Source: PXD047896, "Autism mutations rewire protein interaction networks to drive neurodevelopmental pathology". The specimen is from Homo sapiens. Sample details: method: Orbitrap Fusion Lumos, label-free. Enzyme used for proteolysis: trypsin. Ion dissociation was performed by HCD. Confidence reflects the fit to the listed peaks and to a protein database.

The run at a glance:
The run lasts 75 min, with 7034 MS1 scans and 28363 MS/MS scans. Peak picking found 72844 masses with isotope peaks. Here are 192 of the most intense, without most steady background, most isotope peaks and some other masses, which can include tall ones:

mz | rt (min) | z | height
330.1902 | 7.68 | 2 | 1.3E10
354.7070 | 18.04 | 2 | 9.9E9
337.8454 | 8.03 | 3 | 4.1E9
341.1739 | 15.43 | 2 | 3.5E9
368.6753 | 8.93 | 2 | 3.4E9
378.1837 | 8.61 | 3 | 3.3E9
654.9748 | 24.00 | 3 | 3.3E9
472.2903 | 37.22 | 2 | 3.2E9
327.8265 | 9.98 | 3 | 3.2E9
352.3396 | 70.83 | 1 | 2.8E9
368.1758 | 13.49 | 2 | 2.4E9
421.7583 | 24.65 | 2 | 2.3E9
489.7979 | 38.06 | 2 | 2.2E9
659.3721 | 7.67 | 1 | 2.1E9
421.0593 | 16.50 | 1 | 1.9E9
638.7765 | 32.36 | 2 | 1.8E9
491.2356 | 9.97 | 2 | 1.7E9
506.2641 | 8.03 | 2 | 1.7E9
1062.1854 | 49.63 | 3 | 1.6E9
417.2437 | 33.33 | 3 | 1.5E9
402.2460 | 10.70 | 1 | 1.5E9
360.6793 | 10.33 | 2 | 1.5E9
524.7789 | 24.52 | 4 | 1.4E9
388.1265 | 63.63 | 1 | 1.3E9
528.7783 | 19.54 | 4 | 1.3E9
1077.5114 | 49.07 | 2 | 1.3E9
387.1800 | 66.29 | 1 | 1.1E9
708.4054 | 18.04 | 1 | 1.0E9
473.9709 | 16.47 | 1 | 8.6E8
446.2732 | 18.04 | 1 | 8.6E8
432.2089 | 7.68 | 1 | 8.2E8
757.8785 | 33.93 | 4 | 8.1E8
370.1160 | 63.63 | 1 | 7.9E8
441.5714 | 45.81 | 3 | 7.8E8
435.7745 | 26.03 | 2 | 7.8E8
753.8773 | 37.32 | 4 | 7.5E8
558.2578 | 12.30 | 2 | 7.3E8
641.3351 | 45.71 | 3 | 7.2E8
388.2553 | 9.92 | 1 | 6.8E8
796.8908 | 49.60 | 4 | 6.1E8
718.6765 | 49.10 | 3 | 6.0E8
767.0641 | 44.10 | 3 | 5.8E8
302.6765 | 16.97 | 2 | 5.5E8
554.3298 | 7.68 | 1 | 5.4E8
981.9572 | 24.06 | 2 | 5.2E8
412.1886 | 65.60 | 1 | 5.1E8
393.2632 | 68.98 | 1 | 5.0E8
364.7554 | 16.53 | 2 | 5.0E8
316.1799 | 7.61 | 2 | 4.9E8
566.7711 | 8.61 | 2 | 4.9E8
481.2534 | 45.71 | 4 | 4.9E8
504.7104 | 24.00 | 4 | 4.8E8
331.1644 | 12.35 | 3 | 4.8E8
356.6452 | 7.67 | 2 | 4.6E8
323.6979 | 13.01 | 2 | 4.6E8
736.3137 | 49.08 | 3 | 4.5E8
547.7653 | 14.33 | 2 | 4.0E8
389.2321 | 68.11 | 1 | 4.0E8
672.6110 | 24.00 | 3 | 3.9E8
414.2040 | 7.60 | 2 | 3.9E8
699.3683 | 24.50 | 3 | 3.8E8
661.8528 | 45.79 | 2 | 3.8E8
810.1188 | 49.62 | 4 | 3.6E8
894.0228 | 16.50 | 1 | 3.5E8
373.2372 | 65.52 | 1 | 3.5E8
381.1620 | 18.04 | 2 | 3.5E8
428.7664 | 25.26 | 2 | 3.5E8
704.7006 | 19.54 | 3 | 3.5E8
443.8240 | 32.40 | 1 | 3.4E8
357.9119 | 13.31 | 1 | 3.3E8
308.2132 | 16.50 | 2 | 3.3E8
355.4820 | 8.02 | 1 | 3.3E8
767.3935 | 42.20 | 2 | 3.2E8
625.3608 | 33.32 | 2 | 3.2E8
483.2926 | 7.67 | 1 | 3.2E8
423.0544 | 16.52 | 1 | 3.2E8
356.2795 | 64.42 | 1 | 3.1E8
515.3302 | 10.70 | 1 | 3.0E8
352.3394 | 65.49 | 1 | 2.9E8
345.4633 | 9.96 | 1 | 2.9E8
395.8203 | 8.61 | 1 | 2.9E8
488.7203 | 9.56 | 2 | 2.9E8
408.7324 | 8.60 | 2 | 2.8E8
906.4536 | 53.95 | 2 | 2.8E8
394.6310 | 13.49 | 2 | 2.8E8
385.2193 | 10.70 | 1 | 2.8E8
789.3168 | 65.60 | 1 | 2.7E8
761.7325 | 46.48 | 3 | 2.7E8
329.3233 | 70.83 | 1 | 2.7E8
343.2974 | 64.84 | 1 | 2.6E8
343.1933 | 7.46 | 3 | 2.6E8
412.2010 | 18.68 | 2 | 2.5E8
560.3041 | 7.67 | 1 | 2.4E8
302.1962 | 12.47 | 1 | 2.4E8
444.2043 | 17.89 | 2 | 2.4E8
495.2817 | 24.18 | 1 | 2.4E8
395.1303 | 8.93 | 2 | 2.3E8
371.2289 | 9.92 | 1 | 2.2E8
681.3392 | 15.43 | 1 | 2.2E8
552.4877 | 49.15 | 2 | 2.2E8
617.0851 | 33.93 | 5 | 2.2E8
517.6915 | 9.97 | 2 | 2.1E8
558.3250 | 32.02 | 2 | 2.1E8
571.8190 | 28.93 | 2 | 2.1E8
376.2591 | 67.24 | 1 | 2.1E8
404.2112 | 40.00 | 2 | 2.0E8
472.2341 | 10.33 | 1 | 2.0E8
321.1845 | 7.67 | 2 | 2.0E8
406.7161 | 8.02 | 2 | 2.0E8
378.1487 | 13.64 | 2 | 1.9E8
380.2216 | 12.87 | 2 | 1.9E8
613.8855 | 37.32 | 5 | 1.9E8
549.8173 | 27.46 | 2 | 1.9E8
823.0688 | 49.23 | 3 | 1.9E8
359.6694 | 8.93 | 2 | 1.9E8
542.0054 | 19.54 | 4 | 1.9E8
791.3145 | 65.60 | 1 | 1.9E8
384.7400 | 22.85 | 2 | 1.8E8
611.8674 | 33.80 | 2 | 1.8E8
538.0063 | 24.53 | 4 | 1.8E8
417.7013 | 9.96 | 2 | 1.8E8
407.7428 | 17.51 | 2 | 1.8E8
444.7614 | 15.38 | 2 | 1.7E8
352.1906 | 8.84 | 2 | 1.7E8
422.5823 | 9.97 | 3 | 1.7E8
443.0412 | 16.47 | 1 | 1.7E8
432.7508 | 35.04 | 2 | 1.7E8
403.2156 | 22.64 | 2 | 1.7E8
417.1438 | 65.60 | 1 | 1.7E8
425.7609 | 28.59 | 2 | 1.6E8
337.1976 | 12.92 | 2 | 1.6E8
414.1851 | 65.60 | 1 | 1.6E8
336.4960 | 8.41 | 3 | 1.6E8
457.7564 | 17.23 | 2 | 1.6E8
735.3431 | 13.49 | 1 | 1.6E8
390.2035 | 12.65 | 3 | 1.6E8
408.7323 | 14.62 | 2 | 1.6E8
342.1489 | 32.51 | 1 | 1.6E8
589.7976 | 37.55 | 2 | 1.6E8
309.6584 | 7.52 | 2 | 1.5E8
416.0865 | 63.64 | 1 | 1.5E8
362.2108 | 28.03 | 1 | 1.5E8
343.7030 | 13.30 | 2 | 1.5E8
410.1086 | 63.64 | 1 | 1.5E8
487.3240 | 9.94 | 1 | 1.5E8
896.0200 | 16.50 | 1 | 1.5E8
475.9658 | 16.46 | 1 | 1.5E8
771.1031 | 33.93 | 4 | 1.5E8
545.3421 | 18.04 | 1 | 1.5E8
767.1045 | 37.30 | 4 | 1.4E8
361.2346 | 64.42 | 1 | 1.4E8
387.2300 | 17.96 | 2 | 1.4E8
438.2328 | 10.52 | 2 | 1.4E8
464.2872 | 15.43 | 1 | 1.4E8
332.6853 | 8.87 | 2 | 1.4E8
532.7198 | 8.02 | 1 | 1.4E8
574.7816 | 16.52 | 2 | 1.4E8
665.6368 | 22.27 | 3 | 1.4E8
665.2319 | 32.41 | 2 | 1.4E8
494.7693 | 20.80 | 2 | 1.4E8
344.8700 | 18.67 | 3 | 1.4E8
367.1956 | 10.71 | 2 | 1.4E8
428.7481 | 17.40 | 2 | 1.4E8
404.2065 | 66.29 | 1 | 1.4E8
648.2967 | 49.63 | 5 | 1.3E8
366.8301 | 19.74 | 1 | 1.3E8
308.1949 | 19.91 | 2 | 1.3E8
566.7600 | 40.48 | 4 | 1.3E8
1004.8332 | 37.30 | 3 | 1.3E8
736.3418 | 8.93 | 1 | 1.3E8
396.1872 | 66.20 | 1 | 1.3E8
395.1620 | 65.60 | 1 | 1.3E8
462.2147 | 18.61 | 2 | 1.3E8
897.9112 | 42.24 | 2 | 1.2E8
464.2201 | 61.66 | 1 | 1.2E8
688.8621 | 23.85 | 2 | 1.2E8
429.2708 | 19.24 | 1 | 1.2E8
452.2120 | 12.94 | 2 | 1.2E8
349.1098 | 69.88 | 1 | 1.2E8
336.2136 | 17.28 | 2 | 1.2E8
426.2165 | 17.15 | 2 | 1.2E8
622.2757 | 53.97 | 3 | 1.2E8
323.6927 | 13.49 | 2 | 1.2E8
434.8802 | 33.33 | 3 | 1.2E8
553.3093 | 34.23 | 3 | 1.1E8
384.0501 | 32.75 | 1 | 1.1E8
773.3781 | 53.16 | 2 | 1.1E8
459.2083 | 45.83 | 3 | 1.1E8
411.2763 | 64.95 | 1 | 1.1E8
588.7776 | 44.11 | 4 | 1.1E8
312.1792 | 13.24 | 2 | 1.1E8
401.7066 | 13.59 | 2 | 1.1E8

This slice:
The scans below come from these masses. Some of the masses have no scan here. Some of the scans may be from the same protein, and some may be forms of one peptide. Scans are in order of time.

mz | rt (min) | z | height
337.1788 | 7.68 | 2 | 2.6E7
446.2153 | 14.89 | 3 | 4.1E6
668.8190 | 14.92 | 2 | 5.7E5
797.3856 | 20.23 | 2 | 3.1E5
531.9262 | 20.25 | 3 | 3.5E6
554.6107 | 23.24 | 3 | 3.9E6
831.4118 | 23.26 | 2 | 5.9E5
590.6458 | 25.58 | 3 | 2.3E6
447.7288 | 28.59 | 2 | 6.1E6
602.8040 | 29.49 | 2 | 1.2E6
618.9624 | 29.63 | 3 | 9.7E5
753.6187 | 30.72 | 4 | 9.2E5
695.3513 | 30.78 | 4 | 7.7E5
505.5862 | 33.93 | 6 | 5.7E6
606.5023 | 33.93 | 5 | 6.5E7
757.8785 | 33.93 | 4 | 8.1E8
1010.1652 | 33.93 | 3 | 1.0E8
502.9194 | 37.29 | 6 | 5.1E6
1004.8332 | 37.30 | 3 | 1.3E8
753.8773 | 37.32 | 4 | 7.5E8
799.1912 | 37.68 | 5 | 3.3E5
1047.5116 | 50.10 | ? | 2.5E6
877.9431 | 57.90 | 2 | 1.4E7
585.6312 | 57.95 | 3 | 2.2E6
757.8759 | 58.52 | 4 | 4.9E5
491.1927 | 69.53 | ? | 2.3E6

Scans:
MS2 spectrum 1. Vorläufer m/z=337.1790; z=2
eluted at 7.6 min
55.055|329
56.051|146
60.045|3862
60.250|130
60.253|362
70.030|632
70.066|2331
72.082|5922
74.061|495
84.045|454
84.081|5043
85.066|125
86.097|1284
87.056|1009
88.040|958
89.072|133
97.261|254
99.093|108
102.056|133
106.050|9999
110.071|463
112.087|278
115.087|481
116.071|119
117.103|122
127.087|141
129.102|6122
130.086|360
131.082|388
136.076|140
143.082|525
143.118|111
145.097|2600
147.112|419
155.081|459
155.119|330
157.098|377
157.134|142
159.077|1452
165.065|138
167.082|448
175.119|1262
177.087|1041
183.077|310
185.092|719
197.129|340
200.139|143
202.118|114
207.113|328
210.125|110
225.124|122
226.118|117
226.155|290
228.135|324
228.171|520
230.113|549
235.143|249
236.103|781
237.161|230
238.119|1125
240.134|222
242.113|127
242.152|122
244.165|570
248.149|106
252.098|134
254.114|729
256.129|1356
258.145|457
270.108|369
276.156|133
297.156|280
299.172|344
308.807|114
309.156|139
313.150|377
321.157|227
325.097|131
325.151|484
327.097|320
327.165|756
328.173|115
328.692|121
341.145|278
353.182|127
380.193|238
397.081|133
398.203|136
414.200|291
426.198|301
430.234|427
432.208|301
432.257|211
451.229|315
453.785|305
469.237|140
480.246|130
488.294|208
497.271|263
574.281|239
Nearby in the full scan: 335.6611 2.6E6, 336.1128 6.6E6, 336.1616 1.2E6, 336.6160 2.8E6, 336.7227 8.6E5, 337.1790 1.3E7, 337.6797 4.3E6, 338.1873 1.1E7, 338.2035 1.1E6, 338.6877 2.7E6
Rank 1: SAPAAEK
Chance of being right: 90%
Close rivals: none close
From: GATA zinc finger domain-containing protein 1 (GATAD1, Q8WUU5)
Identified fragments: a1+ (60.05), immonium P (70.07), immonium E-H2O (84.05), immonium K-NH3 (84.08), immonium E (102.06), y1-H2O+ (129.10), y1-NH3+ (130.09), a2+ (131.08), y1+ (147.11), b2+ (159.08), a3+ (228.14), b3-H2O+ (238.12), b3+ (256.13), y5++ (258.15), y2+ (276.16), a4+ (299.17), b4-H2O+ (309.16), b4+ (327.17), p-H2O++ (328.17), b5-H2O+ (380.19), b5+ (398.20), y5-H2O+ (497.27)

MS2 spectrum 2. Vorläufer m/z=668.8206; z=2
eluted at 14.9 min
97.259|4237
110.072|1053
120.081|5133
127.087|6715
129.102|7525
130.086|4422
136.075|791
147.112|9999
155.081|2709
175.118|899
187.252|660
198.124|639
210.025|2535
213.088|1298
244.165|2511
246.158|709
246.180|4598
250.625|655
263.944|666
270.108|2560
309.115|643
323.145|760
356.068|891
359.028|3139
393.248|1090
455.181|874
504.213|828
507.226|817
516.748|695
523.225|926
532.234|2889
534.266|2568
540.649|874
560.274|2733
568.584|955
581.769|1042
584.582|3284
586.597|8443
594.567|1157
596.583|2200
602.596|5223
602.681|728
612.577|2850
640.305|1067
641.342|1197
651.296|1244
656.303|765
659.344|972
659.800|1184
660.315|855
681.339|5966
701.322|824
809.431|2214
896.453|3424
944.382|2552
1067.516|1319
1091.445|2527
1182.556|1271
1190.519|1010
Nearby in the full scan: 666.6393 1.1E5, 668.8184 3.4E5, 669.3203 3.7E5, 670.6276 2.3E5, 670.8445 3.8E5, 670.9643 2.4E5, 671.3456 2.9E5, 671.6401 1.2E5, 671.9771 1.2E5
Rank 1: GPDGNSKGC[Carbamidomethyl]AFVK
Chance of being right: 99%
Close rivals: none close
From: CUGBP Elav-like family member 4 (CELF4, Q9BZC1)
Identified fragments: immonium F (120.08), a2+ (127.09), y1-H2O+ (129.10), y1-NH3+ (130.09), y1+ (147.11), b2+ (155.08), int PD (213.09), y2+ (246.18), b3+ (270.11), b4-H2O+ (309.12), y3+ (393.25), y10++ (534.27), y12++ (640.31), b7+ (656.30), p-NH3++ (660.32), y6+ (681.34), y7+ (809.43), y8+ (896.45), b10+ (944.38), y10+ (1067.52), b11+ (1091.45), y11+ (1182.56), b12+ (1190.52)

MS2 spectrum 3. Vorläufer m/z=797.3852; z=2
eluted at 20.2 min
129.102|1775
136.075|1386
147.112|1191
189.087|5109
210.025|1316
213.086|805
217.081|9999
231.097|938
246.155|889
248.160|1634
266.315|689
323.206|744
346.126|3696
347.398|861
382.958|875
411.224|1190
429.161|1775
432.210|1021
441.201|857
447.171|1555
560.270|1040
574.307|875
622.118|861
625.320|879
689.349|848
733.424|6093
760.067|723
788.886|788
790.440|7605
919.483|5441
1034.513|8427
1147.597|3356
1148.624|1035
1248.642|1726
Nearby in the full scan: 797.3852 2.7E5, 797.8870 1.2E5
Rank 1: SEETLDEGPPKYTK
Chance of being right: 99%
Close rivals: none close
From: Peptidyl-prolyl cis-trans isomerase FKBP3 (FKBP3, Q00688)
Identified fragments: y1-H2O+ (129.10), immonium Y (136.08), y1+ (147.11), a2+ (189.09), int ET-H2O (213.09), b2+ (217.08), int ET (231.10), y2+ (248.16), int PPK (323.21), b3+ (346.13), y3+ (411.22), b4-H2O+ (429.16), b4+ (447.17), y10++ (574.31), y12++ (689.35), y6+ (733.42), y7+ (790.44), y8+ (919.48), y9+ (1034.51), y10+ (1147.60), y11+ (1248.64)

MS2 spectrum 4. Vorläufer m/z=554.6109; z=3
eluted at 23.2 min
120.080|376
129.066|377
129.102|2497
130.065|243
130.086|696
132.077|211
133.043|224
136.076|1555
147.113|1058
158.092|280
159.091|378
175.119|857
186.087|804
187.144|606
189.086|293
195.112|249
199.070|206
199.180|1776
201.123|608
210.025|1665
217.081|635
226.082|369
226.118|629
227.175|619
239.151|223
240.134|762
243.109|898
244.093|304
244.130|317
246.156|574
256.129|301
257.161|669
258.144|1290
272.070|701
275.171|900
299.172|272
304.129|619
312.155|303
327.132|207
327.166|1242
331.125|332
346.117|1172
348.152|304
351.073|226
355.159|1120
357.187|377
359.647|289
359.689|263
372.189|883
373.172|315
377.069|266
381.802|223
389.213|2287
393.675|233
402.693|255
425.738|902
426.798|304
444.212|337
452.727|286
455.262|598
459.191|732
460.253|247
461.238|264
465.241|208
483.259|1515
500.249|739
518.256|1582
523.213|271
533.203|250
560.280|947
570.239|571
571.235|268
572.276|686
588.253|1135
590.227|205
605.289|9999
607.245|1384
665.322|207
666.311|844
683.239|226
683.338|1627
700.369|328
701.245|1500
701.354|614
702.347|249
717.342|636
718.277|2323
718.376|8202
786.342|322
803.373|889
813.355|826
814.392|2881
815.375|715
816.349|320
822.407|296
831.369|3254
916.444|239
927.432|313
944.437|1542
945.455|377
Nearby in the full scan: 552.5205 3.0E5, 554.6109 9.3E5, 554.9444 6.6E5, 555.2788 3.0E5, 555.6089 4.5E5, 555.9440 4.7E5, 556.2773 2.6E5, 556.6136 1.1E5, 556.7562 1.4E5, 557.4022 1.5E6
Rank 1: DKEC[Carbamidomethyl]GQLLISENQK
Chance of being right: 99%
Close rivals: none close
From: PHD finger protein 6 (PHF6, Q8IWS0)
Identified fragments: y1-H2O+ (129.10), y1-NH3+ (130.09), immonium C(cam) (133.04), y1+ (147.11), int GQ-CO (158.09), int GQ (186.09), int SE-CO (189.09), y3++ (195.11), int SE-H2O (199.07), int LL-CO (199.18), int IS (201.12), int SE (217.08), int EN-H2O (226.08), b2-H2O+ (226.12), int LL (227.18), int NQ (243.11), int EN (244.09), b2+ (244.13), y2-H2O+ (257.16), y2-NH3+ (258.14), y2+ (275.17), int GQL (299.17), int SEN (331.13), int C[Carbamidomethyl]GQ (346.12), b3-H2O+ (355.16), b6++ (359.65), y6++ (359.69), y3-NH3+ (372.19), b3+ (373.17), y3+ (389.21), int ISEN (444.21), y4-H2O+ (500.25), y4+ (518.26), b4+ (533.20), y5-NH3+ (588.25), b5+ (590.23), y5+ (605.29), y6-H2O+ (700.37), b6-NH3+ (701.25), y6-NH3+ (701.35), b6+ (718.28), y6+ (718.38), a7+ (803.37), b7-H2O+ (813.36), b7+ (831.37), b8-NH3+ (927.43), b8+ (944.44)

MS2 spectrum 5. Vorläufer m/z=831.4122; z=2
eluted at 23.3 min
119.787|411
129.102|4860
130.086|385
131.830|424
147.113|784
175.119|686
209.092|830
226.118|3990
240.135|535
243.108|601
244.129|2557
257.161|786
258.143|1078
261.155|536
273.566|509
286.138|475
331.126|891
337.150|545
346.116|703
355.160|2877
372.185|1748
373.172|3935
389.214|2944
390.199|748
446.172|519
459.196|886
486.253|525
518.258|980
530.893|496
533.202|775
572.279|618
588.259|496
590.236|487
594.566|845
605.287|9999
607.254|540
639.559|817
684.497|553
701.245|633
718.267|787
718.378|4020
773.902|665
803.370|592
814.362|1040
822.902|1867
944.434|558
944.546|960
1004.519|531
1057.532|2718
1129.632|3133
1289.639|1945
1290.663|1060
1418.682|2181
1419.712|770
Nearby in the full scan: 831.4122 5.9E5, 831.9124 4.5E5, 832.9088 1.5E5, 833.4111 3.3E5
Same neutral mass as scan 4, at another charge and at about the same time. Recurring here: that scan's b4+, b5+, b8+, y1+, y3+, y4+, y5+ and y6+.
Rank 1: DKEC[Carbamidomethyl]GQLLISENQK
Chance of being right: 99%
Close rivals: none close
From: PHD finger protein 6 (PHF6, Q8IWS0)
Identified fragments: y1-H2O+ (129.10), y1-NH3+ (130.09), y1+ (147.11), b2-H2O+ (226.12), int NQ (243.11), b2+ (244.13), y2-H2O+ (257.16), y2-NH3+ (258.14), int SEN (331.13), int C[Carbamidomethyl]GQ (346.12), b3-H2O+ (355.16), y3-NH3+ (372.19), b3+ (373.17), y3+ (389.21), y4+ (518.26), b4+ (533.20), y5-NH3+ (588.26), b5+ (590.24), y5+ (605.29), b6-NH3+ (701.25), y6+ (718.38), y13++ (773.90), p-NH3++ (822.90), b8+ (944.43), y8+ (944.55), b9+ (1057.53), y10+ (1129.63), y11+ (1289.64), y12+ (1418.68)

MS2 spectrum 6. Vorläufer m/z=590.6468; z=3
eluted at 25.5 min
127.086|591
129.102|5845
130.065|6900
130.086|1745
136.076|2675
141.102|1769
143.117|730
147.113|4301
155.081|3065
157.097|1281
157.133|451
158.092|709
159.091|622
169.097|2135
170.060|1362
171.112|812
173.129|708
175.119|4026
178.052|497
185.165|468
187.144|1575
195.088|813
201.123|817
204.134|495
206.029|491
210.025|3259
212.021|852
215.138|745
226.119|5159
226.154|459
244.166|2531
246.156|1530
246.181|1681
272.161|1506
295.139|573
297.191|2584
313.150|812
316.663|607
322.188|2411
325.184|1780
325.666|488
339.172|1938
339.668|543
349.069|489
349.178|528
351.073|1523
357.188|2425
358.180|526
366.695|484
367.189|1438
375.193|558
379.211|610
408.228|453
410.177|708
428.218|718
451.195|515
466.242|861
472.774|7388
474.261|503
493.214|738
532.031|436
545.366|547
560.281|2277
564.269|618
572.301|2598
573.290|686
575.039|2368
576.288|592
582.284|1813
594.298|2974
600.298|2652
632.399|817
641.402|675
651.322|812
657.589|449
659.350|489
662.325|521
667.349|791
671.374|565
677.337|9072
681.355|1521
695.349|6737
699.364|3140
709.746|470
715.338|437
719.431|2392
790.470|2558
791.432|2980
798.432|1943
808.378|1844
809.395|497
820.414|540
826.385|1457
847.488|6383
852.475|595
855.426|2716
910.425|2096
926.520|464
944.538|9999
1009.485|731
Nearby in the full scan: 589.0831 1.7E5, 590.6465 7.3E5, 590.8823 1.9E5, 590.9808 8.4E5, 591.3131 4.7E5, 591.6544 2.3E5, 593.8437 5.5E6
Rank 1: ALHGSQTMPGASSSLVVK
Chance of being right: 99%
Close rivals: none close
From: CUGBP Elav-like family member 4 (CELF4, Q9BZC1) (or a close relative)
Identified fragments: y1-H2O+ (129.10), y1-NH3+ (130.09), y1+ (147.11), a2+ (157.13), y3++ (173.13), int PGA (226.12), y2+ (246.18), int PGAS (313.15), b3+ (322.19), b7-H2O++ (339.17), b7-NH3++ (339.67), b4+ (379.21), int HGSQ (410.18), b5+ (466.24), y10++ (472.77), y5+ (545.37), b6-H2O+ (576.29), b6+ (594.30), y6+ (632.40), a7+ (667.35), b7-H2O+ (677.34), b7+ (695.35), y7+ (719.43), y8+ (790.47), b8-H2O+ (808.38), b8+ (826.39), y9+ (847.49), y10+ (944.54)

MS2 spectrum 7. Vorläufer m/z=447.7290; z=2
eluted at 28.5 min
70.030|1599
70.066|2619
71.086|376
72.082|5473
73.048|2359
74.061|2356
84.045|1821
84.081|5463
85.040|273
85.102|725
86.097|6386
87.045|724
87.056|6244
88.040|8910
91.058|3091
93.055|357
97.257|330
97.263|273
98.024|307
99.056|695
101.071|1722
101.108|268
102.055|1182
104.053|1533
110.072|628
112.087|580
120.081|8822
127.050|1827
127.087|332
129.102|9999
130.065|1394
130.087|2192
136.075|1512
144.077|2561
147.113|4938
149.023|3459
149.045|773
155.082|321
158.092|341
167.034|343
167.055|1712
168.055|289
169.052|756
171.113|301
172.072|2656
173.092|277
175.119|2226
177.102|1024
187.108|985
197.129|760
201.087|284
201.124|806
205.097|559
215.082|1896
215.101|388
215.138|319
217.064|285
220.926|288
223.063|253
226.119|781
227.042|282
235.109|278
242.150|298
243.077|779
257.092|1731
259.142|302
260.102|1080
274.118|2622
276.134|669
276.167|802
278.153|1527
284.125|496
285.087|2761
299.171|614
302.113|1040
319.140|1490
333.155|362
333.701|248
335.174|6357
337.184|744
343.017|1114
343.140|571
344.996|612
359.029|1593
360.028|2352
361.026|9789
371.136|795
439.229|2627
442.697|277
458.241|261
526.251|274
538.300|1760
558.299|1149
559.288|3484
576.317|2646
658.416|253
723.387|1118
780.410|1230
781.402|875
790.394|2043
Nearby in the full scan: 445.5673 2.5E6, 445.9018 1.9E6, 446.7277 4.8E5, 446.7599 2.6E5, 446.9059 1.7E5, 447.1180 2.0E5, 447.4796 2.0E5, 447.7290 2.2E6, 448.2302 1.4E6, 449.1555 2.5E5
Rank 1: NGFQIGMK
Chance of being right: 99%
Close rivals: none close
From: CUGBP Elav-like family member 4 (CELF4, Q9BZC1) (or a close relative)
Identified fragments: immonium Q-NH3 (84.05), immonium K-NH3 (84.08), immonium L/I (86.10), a1+ (87.06), immonium Q (101.07), immonium K (101.11), immonium M (104.05), immonium F (120.08), y1-H2O+ (129.10), y1-NH3+ (130.09), a2+ (144.08), y1+ (147.11), b2+ (172.07), y2+ (278.15), int QIG (299.17), b3-NH3+ (302.11), b3+ (319.14), int GFQ (333.16), y3+ (335.17), y5-NH3+ (559.29), y5+ (576.32), y6+ (723.39), y7+ (780.41)

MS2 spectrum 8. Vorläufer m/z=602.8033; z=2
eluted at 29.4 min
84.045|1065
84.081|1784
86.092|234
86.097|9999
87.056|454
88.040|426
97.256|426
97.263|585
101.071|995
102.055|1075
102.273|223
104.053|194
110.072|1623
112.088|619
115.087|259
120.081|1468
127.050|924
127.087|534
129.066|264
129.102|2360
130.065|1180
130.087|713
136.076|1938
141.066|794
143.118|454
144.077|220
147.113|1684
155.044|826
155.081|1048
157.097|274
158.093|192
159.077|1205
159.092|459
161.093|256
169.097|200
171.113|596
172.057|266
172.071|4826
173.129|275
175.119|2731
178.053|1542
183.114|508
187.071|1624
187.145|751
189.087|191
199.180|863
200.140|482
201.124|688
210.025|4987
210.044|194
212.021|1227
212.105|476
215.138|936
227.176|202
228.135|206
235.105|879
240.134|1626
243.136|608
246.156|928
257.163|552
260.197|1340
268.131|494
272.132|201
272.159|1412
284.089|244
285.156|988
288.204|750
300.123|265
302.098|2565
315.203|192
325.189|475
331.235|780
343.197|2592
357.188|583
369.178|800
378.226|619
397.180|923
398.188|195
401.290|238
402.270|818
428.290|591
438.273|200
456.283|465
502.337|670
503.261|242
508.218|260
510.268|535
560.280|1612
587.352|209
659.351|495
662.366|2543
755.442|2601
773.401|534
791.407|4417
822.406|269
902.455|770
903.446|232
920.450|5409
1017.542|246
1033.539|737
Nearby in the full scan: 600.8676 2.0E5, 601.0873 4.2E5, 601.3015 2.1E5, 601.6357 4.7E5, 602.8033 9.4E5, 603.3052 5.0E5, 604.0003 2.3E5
Rank 1: GNIEEC[Carbamidomethyl]TILR
Chance of being right: 99%
Close rivals: none close
From: CUGBP Elav-like family member 4 (CELF4, Q9BZC1)
Identified fragments: immonium E-H2O (84.05), immonium L/I (86.10), immonium N (87.06), immonium E (102.06), immonium R-NH3 (112.09), a2+ (144.08), b2-NH3+ (155.04), y1-NH3+ (158.09), b2+ (172.07), y1+ (175.12), a3+ (257.16), b3-NH3+ (268.13), b3+ (285.16), y2+ (288.20), y3+ (401.29), y4+ (502.34), y5+ (662.37), y6-H2O+ (773.40), y6+ (791.41), y7+ (920.45), y8+ (1033.54)

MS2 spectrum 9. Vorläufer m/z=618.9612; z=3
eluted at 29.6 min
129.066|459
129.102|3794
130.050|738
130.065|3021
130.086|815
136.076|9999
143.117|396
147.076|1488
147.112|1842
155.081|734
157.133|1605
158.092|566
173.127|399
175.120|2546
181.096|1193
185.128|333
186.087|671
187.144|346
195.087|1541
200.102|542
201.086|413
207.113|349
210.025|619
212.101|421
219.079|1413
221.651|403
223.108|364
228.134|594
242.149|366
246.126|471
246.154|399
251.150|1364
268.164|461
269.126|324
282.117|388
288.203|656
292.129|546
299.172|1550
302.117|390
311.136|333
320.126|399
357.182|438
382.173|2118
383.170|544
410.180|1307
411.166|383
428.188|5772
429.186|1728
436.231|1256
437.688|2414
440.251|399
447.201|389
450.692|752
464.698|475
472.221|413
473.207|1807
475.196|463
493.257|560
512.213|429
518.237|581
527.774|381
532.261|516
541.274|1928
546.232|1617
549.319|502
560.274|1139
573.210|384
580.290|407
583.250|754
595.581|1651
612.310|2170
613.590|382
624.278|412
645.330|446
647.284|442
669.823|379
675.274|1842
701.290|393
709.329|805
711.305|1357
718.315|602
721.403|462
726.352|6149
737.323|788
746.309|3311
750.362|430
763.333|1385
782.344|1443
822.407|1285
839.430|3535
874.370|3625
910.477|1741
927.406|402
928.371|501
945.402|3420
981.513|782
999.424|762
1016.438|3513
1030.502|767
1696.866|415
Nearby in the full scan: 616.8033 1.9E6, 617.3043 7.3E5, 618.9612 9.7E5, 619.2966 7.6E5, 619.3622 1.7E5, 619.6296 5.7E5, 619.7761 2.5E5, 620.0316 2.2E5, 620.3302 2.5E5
Rank 1: YSSHAEAQAAINALHGSQ
Chance of being right: 99%
Close rivals: none close
From: CUGBP Elav-like family member 4 (CELF4, Q9BZC1)
Identified fragments: y1-H2O+ (129.07), y1-NH3+ (130.05), immonium Y (136.08), y1+ (147.08), int AI-CO (157.13), int NA-CO (158.09), int AI (185.13), int NA (186.09), int HG (195.09), int AQ (200.10), int AE (201.09), a2+ (223.11), int IN (228.13), int LH (251.15), int HGS (282.12), int AIN (299.17), b3-H2O+ (320.13), int SSHA (383.17), y4-H2O+ (410.18), y4-NH3+ (411.17), y4+ (428.19), int NALH (436.23), b8++ (437.69), a4+ (447.20), b9-NH3++ (464.70), b9++ (473.21), b4+ (475.20), a5+ (518.24), y5+ (541.27), b5+ (546.23), y6+ (612.31), a6+ (647.28), b6+ (675.27), y7-NH3+ (709.33), a7+ (718.32), y7+ (726.35), b7+ (746.31), y15-H2O++ (750.36), y8-NH3+ (822.41), y8+ (839.43), b8+ (874.37), y9+ (910.48), b9-H2O+ (927.41), b9-NH3+ (928.37), b9+ (945.40), y10+ (981.51), b10-NH3+ (999.42), b10+ (1016.44)

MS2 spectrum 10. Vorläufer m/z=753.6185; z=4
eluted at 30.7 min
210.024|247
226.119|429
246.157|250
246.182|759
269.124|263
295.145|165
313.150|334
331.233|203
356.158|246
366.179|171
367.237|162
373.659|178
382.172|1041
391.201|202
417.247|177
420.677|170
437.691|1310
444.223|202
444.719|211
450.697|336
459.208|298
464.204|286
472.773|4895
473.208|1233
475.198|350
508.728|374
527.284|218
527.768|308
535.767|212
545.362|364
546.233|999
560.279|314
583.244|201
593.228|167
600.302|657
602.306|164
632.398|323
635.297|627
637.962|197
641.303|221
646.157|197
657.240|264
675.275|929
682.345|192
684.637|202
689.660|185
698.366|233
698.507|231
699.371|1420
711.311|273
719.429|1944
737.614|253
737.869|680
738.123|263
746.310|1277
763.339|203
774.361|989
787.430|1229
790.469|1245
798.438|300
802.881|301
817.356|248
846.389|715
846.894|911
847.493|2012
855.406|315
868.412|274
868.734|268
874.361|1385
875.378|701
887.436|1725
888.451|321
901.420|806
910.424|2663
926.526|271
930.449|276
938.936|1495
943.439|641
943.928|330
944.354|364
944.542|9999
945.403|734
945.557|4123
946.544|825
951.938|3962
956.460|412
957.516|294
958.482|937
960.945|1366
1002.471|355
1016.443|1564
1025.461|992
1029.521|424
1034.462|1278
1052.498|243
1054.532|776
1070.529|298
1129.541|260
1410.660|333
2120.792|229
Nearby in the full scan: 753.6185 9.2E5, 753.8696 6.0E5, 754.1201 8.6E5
Compared with scan 9, the neutral mass is about 1156.58 Da heavier. The peaks in common include scan 9's b5+, b6+, b7+, b8+, b8++, b9+, b9++ and b10+.
Rank 1: YSSHAEAQAAIN[Ammonia-loss]ALHGSQTM[Oxidation]PGASSSLVVK
Chance of being right: 70%
Close rivals: none close
From: CUGBP Elav-like family member 4 (CELF4, Q9BZC1), if the peptide is right
Identified fragments: int PGA (226.12), y2+ (246.18), int PGAS (313.15), b7++ (373.66), b8++ (437.69), b9-H2O++ (464.20), y10++ (472.77), b9++ (473.21), b4+ (475.20), b10++ (508.73), y5+ (545.36), b5+ (546.23), y6+ (632.40), b6+ (675.28), y7+ (719.43), p-CH4SO++++ (737.61), p-CH4SO++++ 13C (737.87), p-CH4SO++++ 13C2 (738.12), b7+ (746.31), b15++ (774.36), y8+ (790.47), b16++ (802.88), b17++ (846.39), b17++ 13C (846.89), y9+ (847.49), b8+ (874.36), b18-H2O++ (901.42), b18++ (910.42), y10-H2O+ (926.53), y10+ (944.54), b9+ (945.40), b19-H2O++ (951.94), b19++ (960.95), b10+ (1016.44), b20-H2O++ (1025.46), b20++ (1034.46), b11+ (1129.54), b14+ (1410.66)

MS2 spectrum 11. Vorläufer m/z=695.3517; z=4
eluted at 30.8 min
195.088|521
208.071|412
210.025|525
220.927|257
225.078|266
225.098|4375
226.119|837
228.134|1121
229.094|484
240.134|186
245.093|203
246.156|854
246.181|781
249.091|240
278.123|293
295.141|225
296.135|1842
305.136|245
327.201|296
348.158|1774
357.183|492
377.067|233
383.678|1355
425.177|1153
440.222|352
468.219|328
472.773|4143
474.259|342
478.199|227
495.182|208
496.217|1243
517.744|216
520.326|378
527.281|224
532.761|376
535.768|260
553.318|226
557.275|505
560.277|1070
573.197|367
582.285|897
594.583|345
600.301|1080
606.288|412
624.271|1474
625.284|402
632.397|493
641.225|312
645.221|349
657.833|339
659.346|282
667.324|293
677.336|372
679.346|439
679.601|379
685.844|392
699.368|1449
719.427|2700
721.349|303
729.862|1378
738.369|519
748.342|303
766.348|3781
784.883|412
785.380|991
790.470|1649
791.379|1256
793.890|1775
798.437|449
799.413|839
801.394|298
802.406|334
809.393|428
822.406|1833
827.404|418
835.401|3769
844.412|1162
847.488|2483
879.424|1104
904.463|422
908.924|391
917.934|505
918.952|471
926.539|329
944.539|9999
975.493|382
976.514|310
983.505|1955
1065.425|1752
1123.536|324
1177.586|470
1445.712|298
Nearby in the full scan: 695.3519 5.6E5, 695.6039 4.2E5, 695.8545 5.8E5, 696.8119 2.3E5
Compared with scan 6, the neutral mass is about 1008.46 Da heavier. The peaks in common include scan 6's y2+, y6+, y7+, y8+, y9+, y10+ and y10++.
Rank 1: SHAEAQAAINALHGSQTM[Oxidation]PGASSSLVVK
Chance of being right: 99%
Close rivals: none close
From: CUGBP Elav-like family member 4 (CELF4, Q9BZC1)
Identified fragments: int HG (195.09), b2+ (225.10), int PGA (226.12), int IN (228.13), y2+ (246.18), int TM[Oxidation] (249.09), b3-H2O+ (278.12), b3+ (296.14), b7++ (348.16), b8++ (383.68), b4+ (425.18), b9++ (440.22), a5+ (468.22), y10++ (472.77), b5-H2O+ (478.20), b5+ (496.22), b11++ (532.76), b6+ (624.27), y6+ (632.40), b13++ (657.83), b14-H2O++ (677.34), y7+ (719.43), b15-NH3++ (721.35), b15++ (729.86), b8-H2O+ (748.34), b8+ (766.35), b16-H2O++ (784.88), b16-NH3++ (785.38), y8+ (790.47), b16++ (793.89), y16++ (801.39), b17-H2O++ (835.40), b17++ (844.41), y9+ (847.49), b9+ (879.42), b18-H2O++ (908.92), b18++ (917.93), y10-H2O+ (926.54), y10+ (944.54), b12+ (1177.59)

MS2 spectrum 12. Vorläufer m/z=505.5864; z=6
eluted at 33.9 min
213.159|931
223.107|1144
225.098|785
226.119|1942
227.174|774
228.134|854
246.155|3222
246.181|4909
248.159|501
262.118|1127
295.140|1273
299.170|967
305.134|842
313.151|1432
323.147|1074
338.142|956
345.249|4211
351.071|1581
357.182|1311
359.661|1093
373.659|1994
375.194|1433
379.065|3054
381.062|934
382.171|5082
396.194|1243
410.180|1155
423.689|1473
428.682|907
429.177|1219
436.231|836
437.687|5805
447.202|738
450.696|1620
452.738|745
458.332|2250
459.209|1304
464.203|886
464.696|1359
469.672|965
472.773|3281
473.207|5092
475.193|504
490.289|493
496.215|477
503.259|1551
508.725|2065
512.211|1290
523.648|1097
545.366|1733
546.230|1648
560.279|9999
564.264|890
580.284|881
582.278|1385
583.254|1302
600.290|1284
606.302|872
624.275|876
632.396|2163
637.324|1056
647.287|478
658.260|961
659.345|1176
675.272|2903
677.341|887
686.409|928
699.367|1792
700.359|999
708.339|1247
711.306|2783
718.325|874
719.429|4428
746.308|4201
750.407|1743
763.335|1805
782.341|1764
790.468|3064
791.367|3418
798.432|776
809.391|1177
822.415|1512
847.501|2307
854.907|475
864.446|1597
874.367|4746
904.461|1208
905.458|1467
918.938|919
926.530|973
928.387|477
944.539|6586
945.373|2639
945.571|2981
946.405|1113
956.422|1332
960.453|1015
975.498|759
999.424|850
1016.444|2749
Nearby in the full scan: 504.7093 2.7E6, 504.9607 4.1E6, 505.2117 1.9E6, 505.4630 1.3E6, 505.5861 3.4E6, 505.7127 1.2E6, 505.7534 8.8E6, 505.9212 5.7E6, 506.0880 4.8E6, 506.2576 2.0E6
Relative to scan 11, the neutral mass is about 250.10 Da heavier. Recurring here: scan 11's y2+, y6+, y7+, y8+, y10+ and y10++. Moved by the same mass: that scan's b2+ to 475.19 (b4+ here), b3+ to 546.23 (b5+ here), b4+ to 675.27 (b6+ here), b5+ to 746.31 (b7+ here), b6+ to 874.37 (b8+ here).
Rank 1: YSSHAEAQAAINALHGSQTM[Oxidation]PGASSSLVVK
Chance of being right: 99%
Close rivals: none close
From: CUGBP Elav-like family member 4 (CELF4, Q9BZC1)
Identified fragments: int LV (213.16), a2+ (223.11), int SH (225.10), int PGA (226.12), int IN (228.13), y2+ (246.18), int AIN (299.17), int PGAS (313.15), b6++ (338.14), y3+ (345.25), b7++ (373.66), int HGSQ (410.18), b8-H2O++ (428.68), b8-NH3++ (429.18), int NALH (436.23), b8++ (437.69), a4+ (447.20), y4+ (458.33), b9-H2O++ (464.20), b9-NH3++ (464.70), y10++ (472.77), b9++ (473.21), b4+ (475.19), b10++ (508.73), y5+ (545.37), b5+ (546.23), y6+ (632.40), b6+ (675.27), y7+ (719.43), b7+ (746.31), y8+ (790.47), b17++ (854.91), b8+ (874.37), b18++ (918.94), y10-H2O+ (926.53), b9-NH3+ (928.39), y10+ (944.54), b19-H2O++ (960.45), b10-NH3+ (999.42), b10+ (1016.44)
Probably co-isolated: FNLM[Oxidation]LETK (2+), giving y2+ (248.16), b2+ (262.12), y4+ (490.29), y5+ (637.32), y6+ (750.41), y7+ (864.45)

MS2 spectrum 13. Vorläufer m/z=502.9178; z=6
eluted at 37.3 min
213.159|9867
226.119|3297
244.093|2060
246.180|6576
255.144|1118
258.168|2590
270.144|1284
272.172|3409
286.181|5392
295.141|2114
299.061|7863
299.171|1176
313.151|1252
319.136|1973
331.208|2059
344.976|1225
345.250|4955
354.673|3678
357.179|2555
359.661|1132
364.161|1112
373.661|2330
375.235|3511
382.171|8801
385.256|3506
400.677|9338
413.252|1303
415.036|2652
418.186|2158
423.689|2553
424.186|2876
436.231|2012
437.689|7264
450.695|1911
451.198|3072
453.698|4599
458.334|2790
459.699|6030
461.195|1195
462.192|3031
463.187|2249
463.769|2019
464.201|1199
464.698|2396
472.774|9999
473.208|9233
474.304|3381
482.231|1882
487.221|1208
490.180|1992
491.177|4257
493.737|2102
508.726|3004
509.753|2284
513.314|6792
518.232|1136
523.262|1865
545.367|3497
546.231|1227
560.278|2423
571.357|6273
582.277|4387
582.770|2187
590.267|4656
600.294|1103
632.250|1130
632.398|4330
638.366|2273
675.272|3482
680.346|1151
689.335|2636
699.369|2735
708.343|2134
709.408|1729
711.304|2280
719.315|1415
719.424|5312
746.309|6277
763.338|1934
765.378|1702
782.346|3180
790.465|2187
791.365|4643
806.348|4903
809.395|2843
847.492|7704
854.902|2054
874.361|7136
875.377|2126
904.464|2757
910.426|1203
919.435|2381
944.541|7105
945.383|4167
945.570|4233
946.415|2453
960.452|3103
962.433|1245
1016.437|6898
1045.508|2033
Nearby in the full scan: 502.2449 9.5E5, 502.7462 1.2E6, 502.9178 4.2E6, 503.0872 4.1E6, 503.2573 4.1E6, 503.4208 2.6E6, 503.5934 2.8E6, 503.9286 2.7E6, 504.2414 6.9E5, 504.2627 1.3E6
Relative to scan 12, this peptide measures about 16.01 Da lighter. Shared peaks include that scan's y3+, y4+, y5+, y6+, y7+, y8+, y10+ and y10++.
Rank 1: YSSHAEAQAAINALHGSQTMPGASSSLVVK
Chance of being right: 99%
Close rivals: none close
From: CUGBP Elav-like family member 4 (CELF4, Q9BZC1)
Identified fragments: int PGA (226.12), y2+ (246.18), int AIN (299.17), int PGAS (313.15), y3+ (345.25), b7++ (373.66), int NALH (436.23), b8++ (437.69), y4+ (458.33), y10-H2O++ (463.77), b9-H2O++ (464.20), b9-NH3++ (464.70), y10++ (472.77), b9++ (473.21), b10++ (508.73), a5+ (518.23), y5+ (545.37), b5+ (546.23), y6+ (632.40), b6+ (675.27), y7+ (719.42), b7+ (746.31), y8+ (790.47), y9+ (847.49), b17++ (854.90), b8+ (874.36), b18-NH3++ (910.43), y10+ (944.54), b19-H2O++ (960.45), b10+ (1016.44)

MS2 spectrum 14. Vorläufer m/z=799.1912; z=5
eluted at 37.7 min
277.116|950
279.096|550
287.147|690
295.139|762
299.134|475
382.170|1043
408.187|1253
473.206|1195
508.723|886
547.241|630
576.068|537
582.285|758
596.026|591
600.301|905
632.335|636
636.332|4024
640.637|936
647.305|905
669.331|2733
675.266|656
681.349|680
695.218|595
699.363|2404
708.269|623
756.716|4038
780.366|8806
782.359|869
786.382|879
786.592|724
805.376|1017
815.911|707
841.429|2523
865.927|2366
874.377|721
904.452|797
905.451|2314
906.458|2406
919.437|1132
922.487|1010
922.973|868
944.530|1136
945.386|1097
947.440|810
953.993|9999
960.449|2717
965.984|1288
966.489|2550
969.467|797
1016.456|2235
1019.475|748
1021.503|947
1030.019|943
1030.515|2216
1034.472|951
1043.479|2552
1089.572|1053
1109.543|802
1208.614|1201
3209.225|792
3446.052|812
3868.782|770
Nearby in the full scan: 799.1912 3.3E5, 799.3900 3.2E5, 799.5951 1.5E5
Rank 1: YSSHAEAQAAINALHGSQTM[Oxidation]PGASSSLVVKFADTDKER isolated at M+1
Chance of being right: 55%
Close rivals: none close
From: CUGBP Elav-like family member 4 (CELF4, Q9BZC1), if the peptide is right
Identified fragments: b9++ (473.21), b10++ (508.72), y18+++ (636.33), b6+ (675.27), y15++ (841.43), b8+ (874.38), y18++ (953.99), b19-H2O++ (960.45), b19++ (969.47), b10+ (1016.46), b20-NH3++ (1034.47), y9+ (1109.54), y10+ (1208.61)

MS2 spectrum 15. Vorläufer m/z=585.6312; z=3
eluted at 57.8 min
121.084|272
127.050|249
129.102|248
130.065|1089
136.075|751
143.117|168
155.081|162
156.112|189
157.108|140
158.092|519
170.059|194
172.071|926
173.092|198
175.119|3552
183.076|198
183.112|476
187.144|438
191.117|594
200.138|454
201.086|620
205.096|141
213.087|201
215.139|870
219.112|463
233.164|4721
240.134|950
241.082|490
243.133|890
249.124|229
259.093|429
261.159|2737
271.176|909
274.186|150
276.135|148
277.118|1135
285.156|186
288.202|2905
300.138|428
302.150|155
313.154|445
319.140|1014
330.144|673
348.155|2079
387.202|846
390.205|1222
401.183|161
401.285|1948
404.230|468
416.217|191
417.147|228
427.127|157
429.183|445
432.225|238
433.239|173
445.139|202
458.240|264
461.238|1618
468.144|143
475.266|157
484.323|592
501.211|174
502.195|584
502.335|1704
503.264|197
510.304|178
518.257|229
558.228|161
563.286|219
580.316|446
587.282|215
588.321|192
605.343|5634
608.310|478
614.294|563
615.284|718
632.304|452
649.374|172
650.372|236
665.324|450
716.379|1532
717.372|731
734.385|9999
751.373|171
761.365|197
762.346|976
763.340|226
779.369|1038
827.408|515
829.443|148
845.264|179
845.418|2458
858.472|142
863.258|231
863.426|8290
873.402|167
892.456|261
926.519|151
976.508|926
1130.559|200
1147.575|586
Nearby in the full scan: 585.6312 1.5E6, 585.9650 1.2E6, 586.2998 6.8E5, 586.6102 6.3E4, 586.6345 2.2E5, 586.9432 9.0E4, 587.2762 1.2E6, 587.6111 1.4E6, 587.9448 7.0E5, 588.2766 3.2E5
Compared with scan 8, the neutral mass is about 550.28 Da heavier. The peaks in common include scan 8's y1+, y2+, y3+ and y4+.
Rank 1: LFEAFGNIEECTILR
Chance of being right: 99%
Close rivals: none close
From: CUGBP Elav-like family member 4 (CELF4, Q9BZC1)
Identified fragments: y1-H2O+ (157.11), y1-NH3+ (158.09), int GN (172.07), int EA-CO (173.09), y1+ (175.12), int EA-H2O (183.08), int TI-CO (187.14), int AF-CO (191.12), int EA (201.09), int FG (205.10), int TI (215.14), int AF (219.11), a2+ (233.16), int EE-H2O (241.08), int IE (243.13), int FE-CO (249.12), int EE (259.09), b2+ (261.16), y2-NH3+ (271.18), int AFG (276.14), int FE (277.12), int GNI (285.16), y2+ (288.20), int FGN (319.14), int FEA-H2O (330.14), int FEA (348.16), b3+ (390.21), y3+ (401.29), int FGNI (432.23), b4+ (461.24), y4-H2O+ (484.32), y4+ (502.34), a5+ (580.32), y5-NH3+ (588.32), y5+ (605.34), b5+ (608.31), b6+ (665.32), y6-H2O+ (716.38), y6+ (734.39), a7+ (751.37), b7-H2O+ (761.37), b7-NH3+ (762.35), b7+ (779.37), y7-H2O+ (845.42), y7+ (863.43), b8+ (892.46), y8+ (976.51), y10-NH3+ (1130.56), y10+ (1147.58)

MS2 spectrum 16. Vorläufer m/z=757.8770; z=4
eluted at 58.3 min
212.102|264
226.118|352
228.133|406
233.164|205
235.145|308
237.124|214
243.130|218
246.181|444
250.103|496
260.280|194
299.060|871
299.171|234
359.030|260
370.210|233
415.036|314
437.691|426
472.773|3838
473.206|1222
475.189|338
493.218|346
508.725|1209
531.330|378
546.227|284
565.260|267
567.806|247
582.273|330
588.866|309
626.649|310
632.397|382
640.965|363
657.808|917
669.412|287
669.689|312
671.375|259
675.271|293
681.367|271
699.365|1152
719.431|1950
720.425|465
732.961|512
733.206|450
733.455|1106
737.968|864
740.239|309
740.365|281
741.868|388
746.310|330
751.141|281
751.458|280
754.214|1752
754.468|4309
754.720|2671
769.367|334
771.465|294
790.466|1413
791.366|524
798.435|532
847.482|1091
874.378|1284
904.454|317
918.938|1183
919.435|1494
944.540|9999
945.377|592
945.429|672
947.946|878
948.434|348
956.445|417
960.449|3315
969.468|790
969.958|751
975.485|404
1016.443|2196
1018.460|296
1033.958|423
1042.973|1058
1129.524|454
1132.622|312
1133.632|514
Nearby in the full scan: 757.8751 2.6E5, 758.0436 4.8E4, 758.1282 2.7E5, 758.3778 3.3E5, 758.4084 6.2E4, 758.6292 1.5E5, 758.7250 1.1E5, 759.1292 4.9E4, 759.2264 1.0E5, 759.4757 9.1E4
Same neutral mass as scan 12, in a different charge state, but 24 min later. The peaks in common include that scan's b10++, b18++, y2+, y6+, y7+, y8+, y10+ and y10++.
Rank 1: YSSHAEAQAAINALHGSQTM[Oxidation]PGASSSLVVK
Chance of being right: 99%
Close rivals: none close
From: CUGBP Elav-like family member 4 (CELF4, Q9BZC1)
Identified fragments: int PGA (226.12), int IN (228.13), y2+ (246.18), int AIN (299.17), int AAIN (370.21), b8++ (437.69), y10++ (472.77), b9++ (473.21), b4+ (475.19), b10++ (508.73), b5+ (546.23), b11++ (565.26), y6+ (632.40), b13++ (657.81), b6+ (675.27), y7+ (719.43), b7+ (746.31), y8+ (790.47), y9+ (847.48), b8+ (874.38), b18++ (918.94), b18++ 13C (919.44), y10+ (944.54), b19-H2O++ (960.45), b19++ (969.47), b10+ (1016.44), b20-H2O++ (1033.96), b20++ (1042.97), b11+ (1129.52)

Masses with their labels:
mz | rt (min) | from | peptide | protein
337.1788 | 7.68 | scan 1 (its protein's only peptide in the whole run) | SAPAAEK | GATAD1 (rests on one peptide)
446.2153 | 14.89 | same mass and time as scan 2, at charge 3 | GPDGNSKGC[Carbamidomethyl]AFVK | CELF4
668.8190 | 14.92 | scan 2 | GPDGNSKGC[Carbamidomethyl]AFVK | CELF4
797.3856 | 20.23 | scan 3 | SEETLDEGPPKYTK | FKBP3
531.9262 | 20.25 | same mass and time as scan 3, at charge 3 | SEETLDEGPPKYTK | FKBP3
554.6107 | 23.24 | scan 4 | DKEC[Carbamidomethyl]GQLLISENQK | PHF6
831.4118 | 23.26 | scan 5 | DKEC[Carbamidomethyl]GQLLISENQK | PHF6
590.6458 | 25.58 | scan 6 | ALHGSQTMPGASSSLVVK | CELF4 (or a close relative)
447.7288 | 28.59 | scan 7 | NGFQIGMK | CELF4 (or a close relative)
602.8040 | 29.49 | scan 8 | GNIEEC[Carbamidomethyl]TILR | CELF4
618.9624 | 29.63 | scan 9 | YSSHAEAQAAINALHGSQ | CELF4
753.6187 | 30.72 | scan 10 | YSSHAEAQAAIN[Ammonia-loss]ALHGSQTM[Oxidation]PGASSSLVVK (uncertain) | CELF4, if the peptide is right
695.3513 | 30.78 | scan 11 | SHAEAQAAINALHGSQTM[Oxidation]PGASSSLVVK | CELF4
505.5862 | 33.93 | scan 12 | YSSHAEAQAAINALHGSQTM[Oxidation]PGASSSLVVK | CELF4
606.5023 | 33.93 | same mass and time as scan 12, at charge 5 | YSSHAEAQAAINALHGSQTM[Oxidation]PGASSSLVVK | CELF4
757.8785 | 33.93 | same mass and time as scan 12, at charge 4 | YSSHAEAQAAINALHGSQTM[Oxidation]PGASSSLVVK | CELF4
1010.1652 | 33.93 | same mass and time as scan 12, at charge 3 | YSSHAEAQAAINALHGSQTM[Oxidation]PGASSSLVVK | CELF4
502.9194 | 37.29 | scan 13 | YSSHAEAQAAINALHGSQTMPGASSSLVVK | CELF4
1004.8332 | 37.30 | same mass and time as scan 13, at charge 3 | YSSHAEAQAAINALHGSQTMPGASSSLVVK | CELF4
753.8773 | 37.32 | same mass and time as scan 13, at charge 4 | YSSHAEAQAAINALHGSQTMPGASSSLVVK | CELF4
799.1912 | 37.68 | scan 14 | YSSHAEAQAAINALHGSQTM[Oxidation]PGASSSLVVKFADTDKER isolated at M+1 (uncertain) | CELF4, if the peptide is right
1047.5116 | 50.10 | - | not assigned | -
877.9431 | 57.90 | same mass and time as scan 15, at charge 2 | LFEAFGNIEECTILR | CELF4
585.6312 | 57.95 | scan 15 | LFEAFGNIEECTILR | CELF4
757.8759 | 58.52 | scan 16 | YSSHAEAQAAINALHGSQTM[Oxidation]PGASSSLVVK | CELF4
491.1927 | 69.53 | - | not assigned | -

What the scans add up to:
- Scans 2, 6, 7, 8, 9, 11, 12, 13, 15 and 16: 8 peptides of CUGBP Elav-like family member 4 (CELF4, Q9BZC1). These scans cover residues 171-228 and 463-470 of its 486 residues. 2 of the peptides could also come from a close relative. Scans 10 and 14 may belong here too.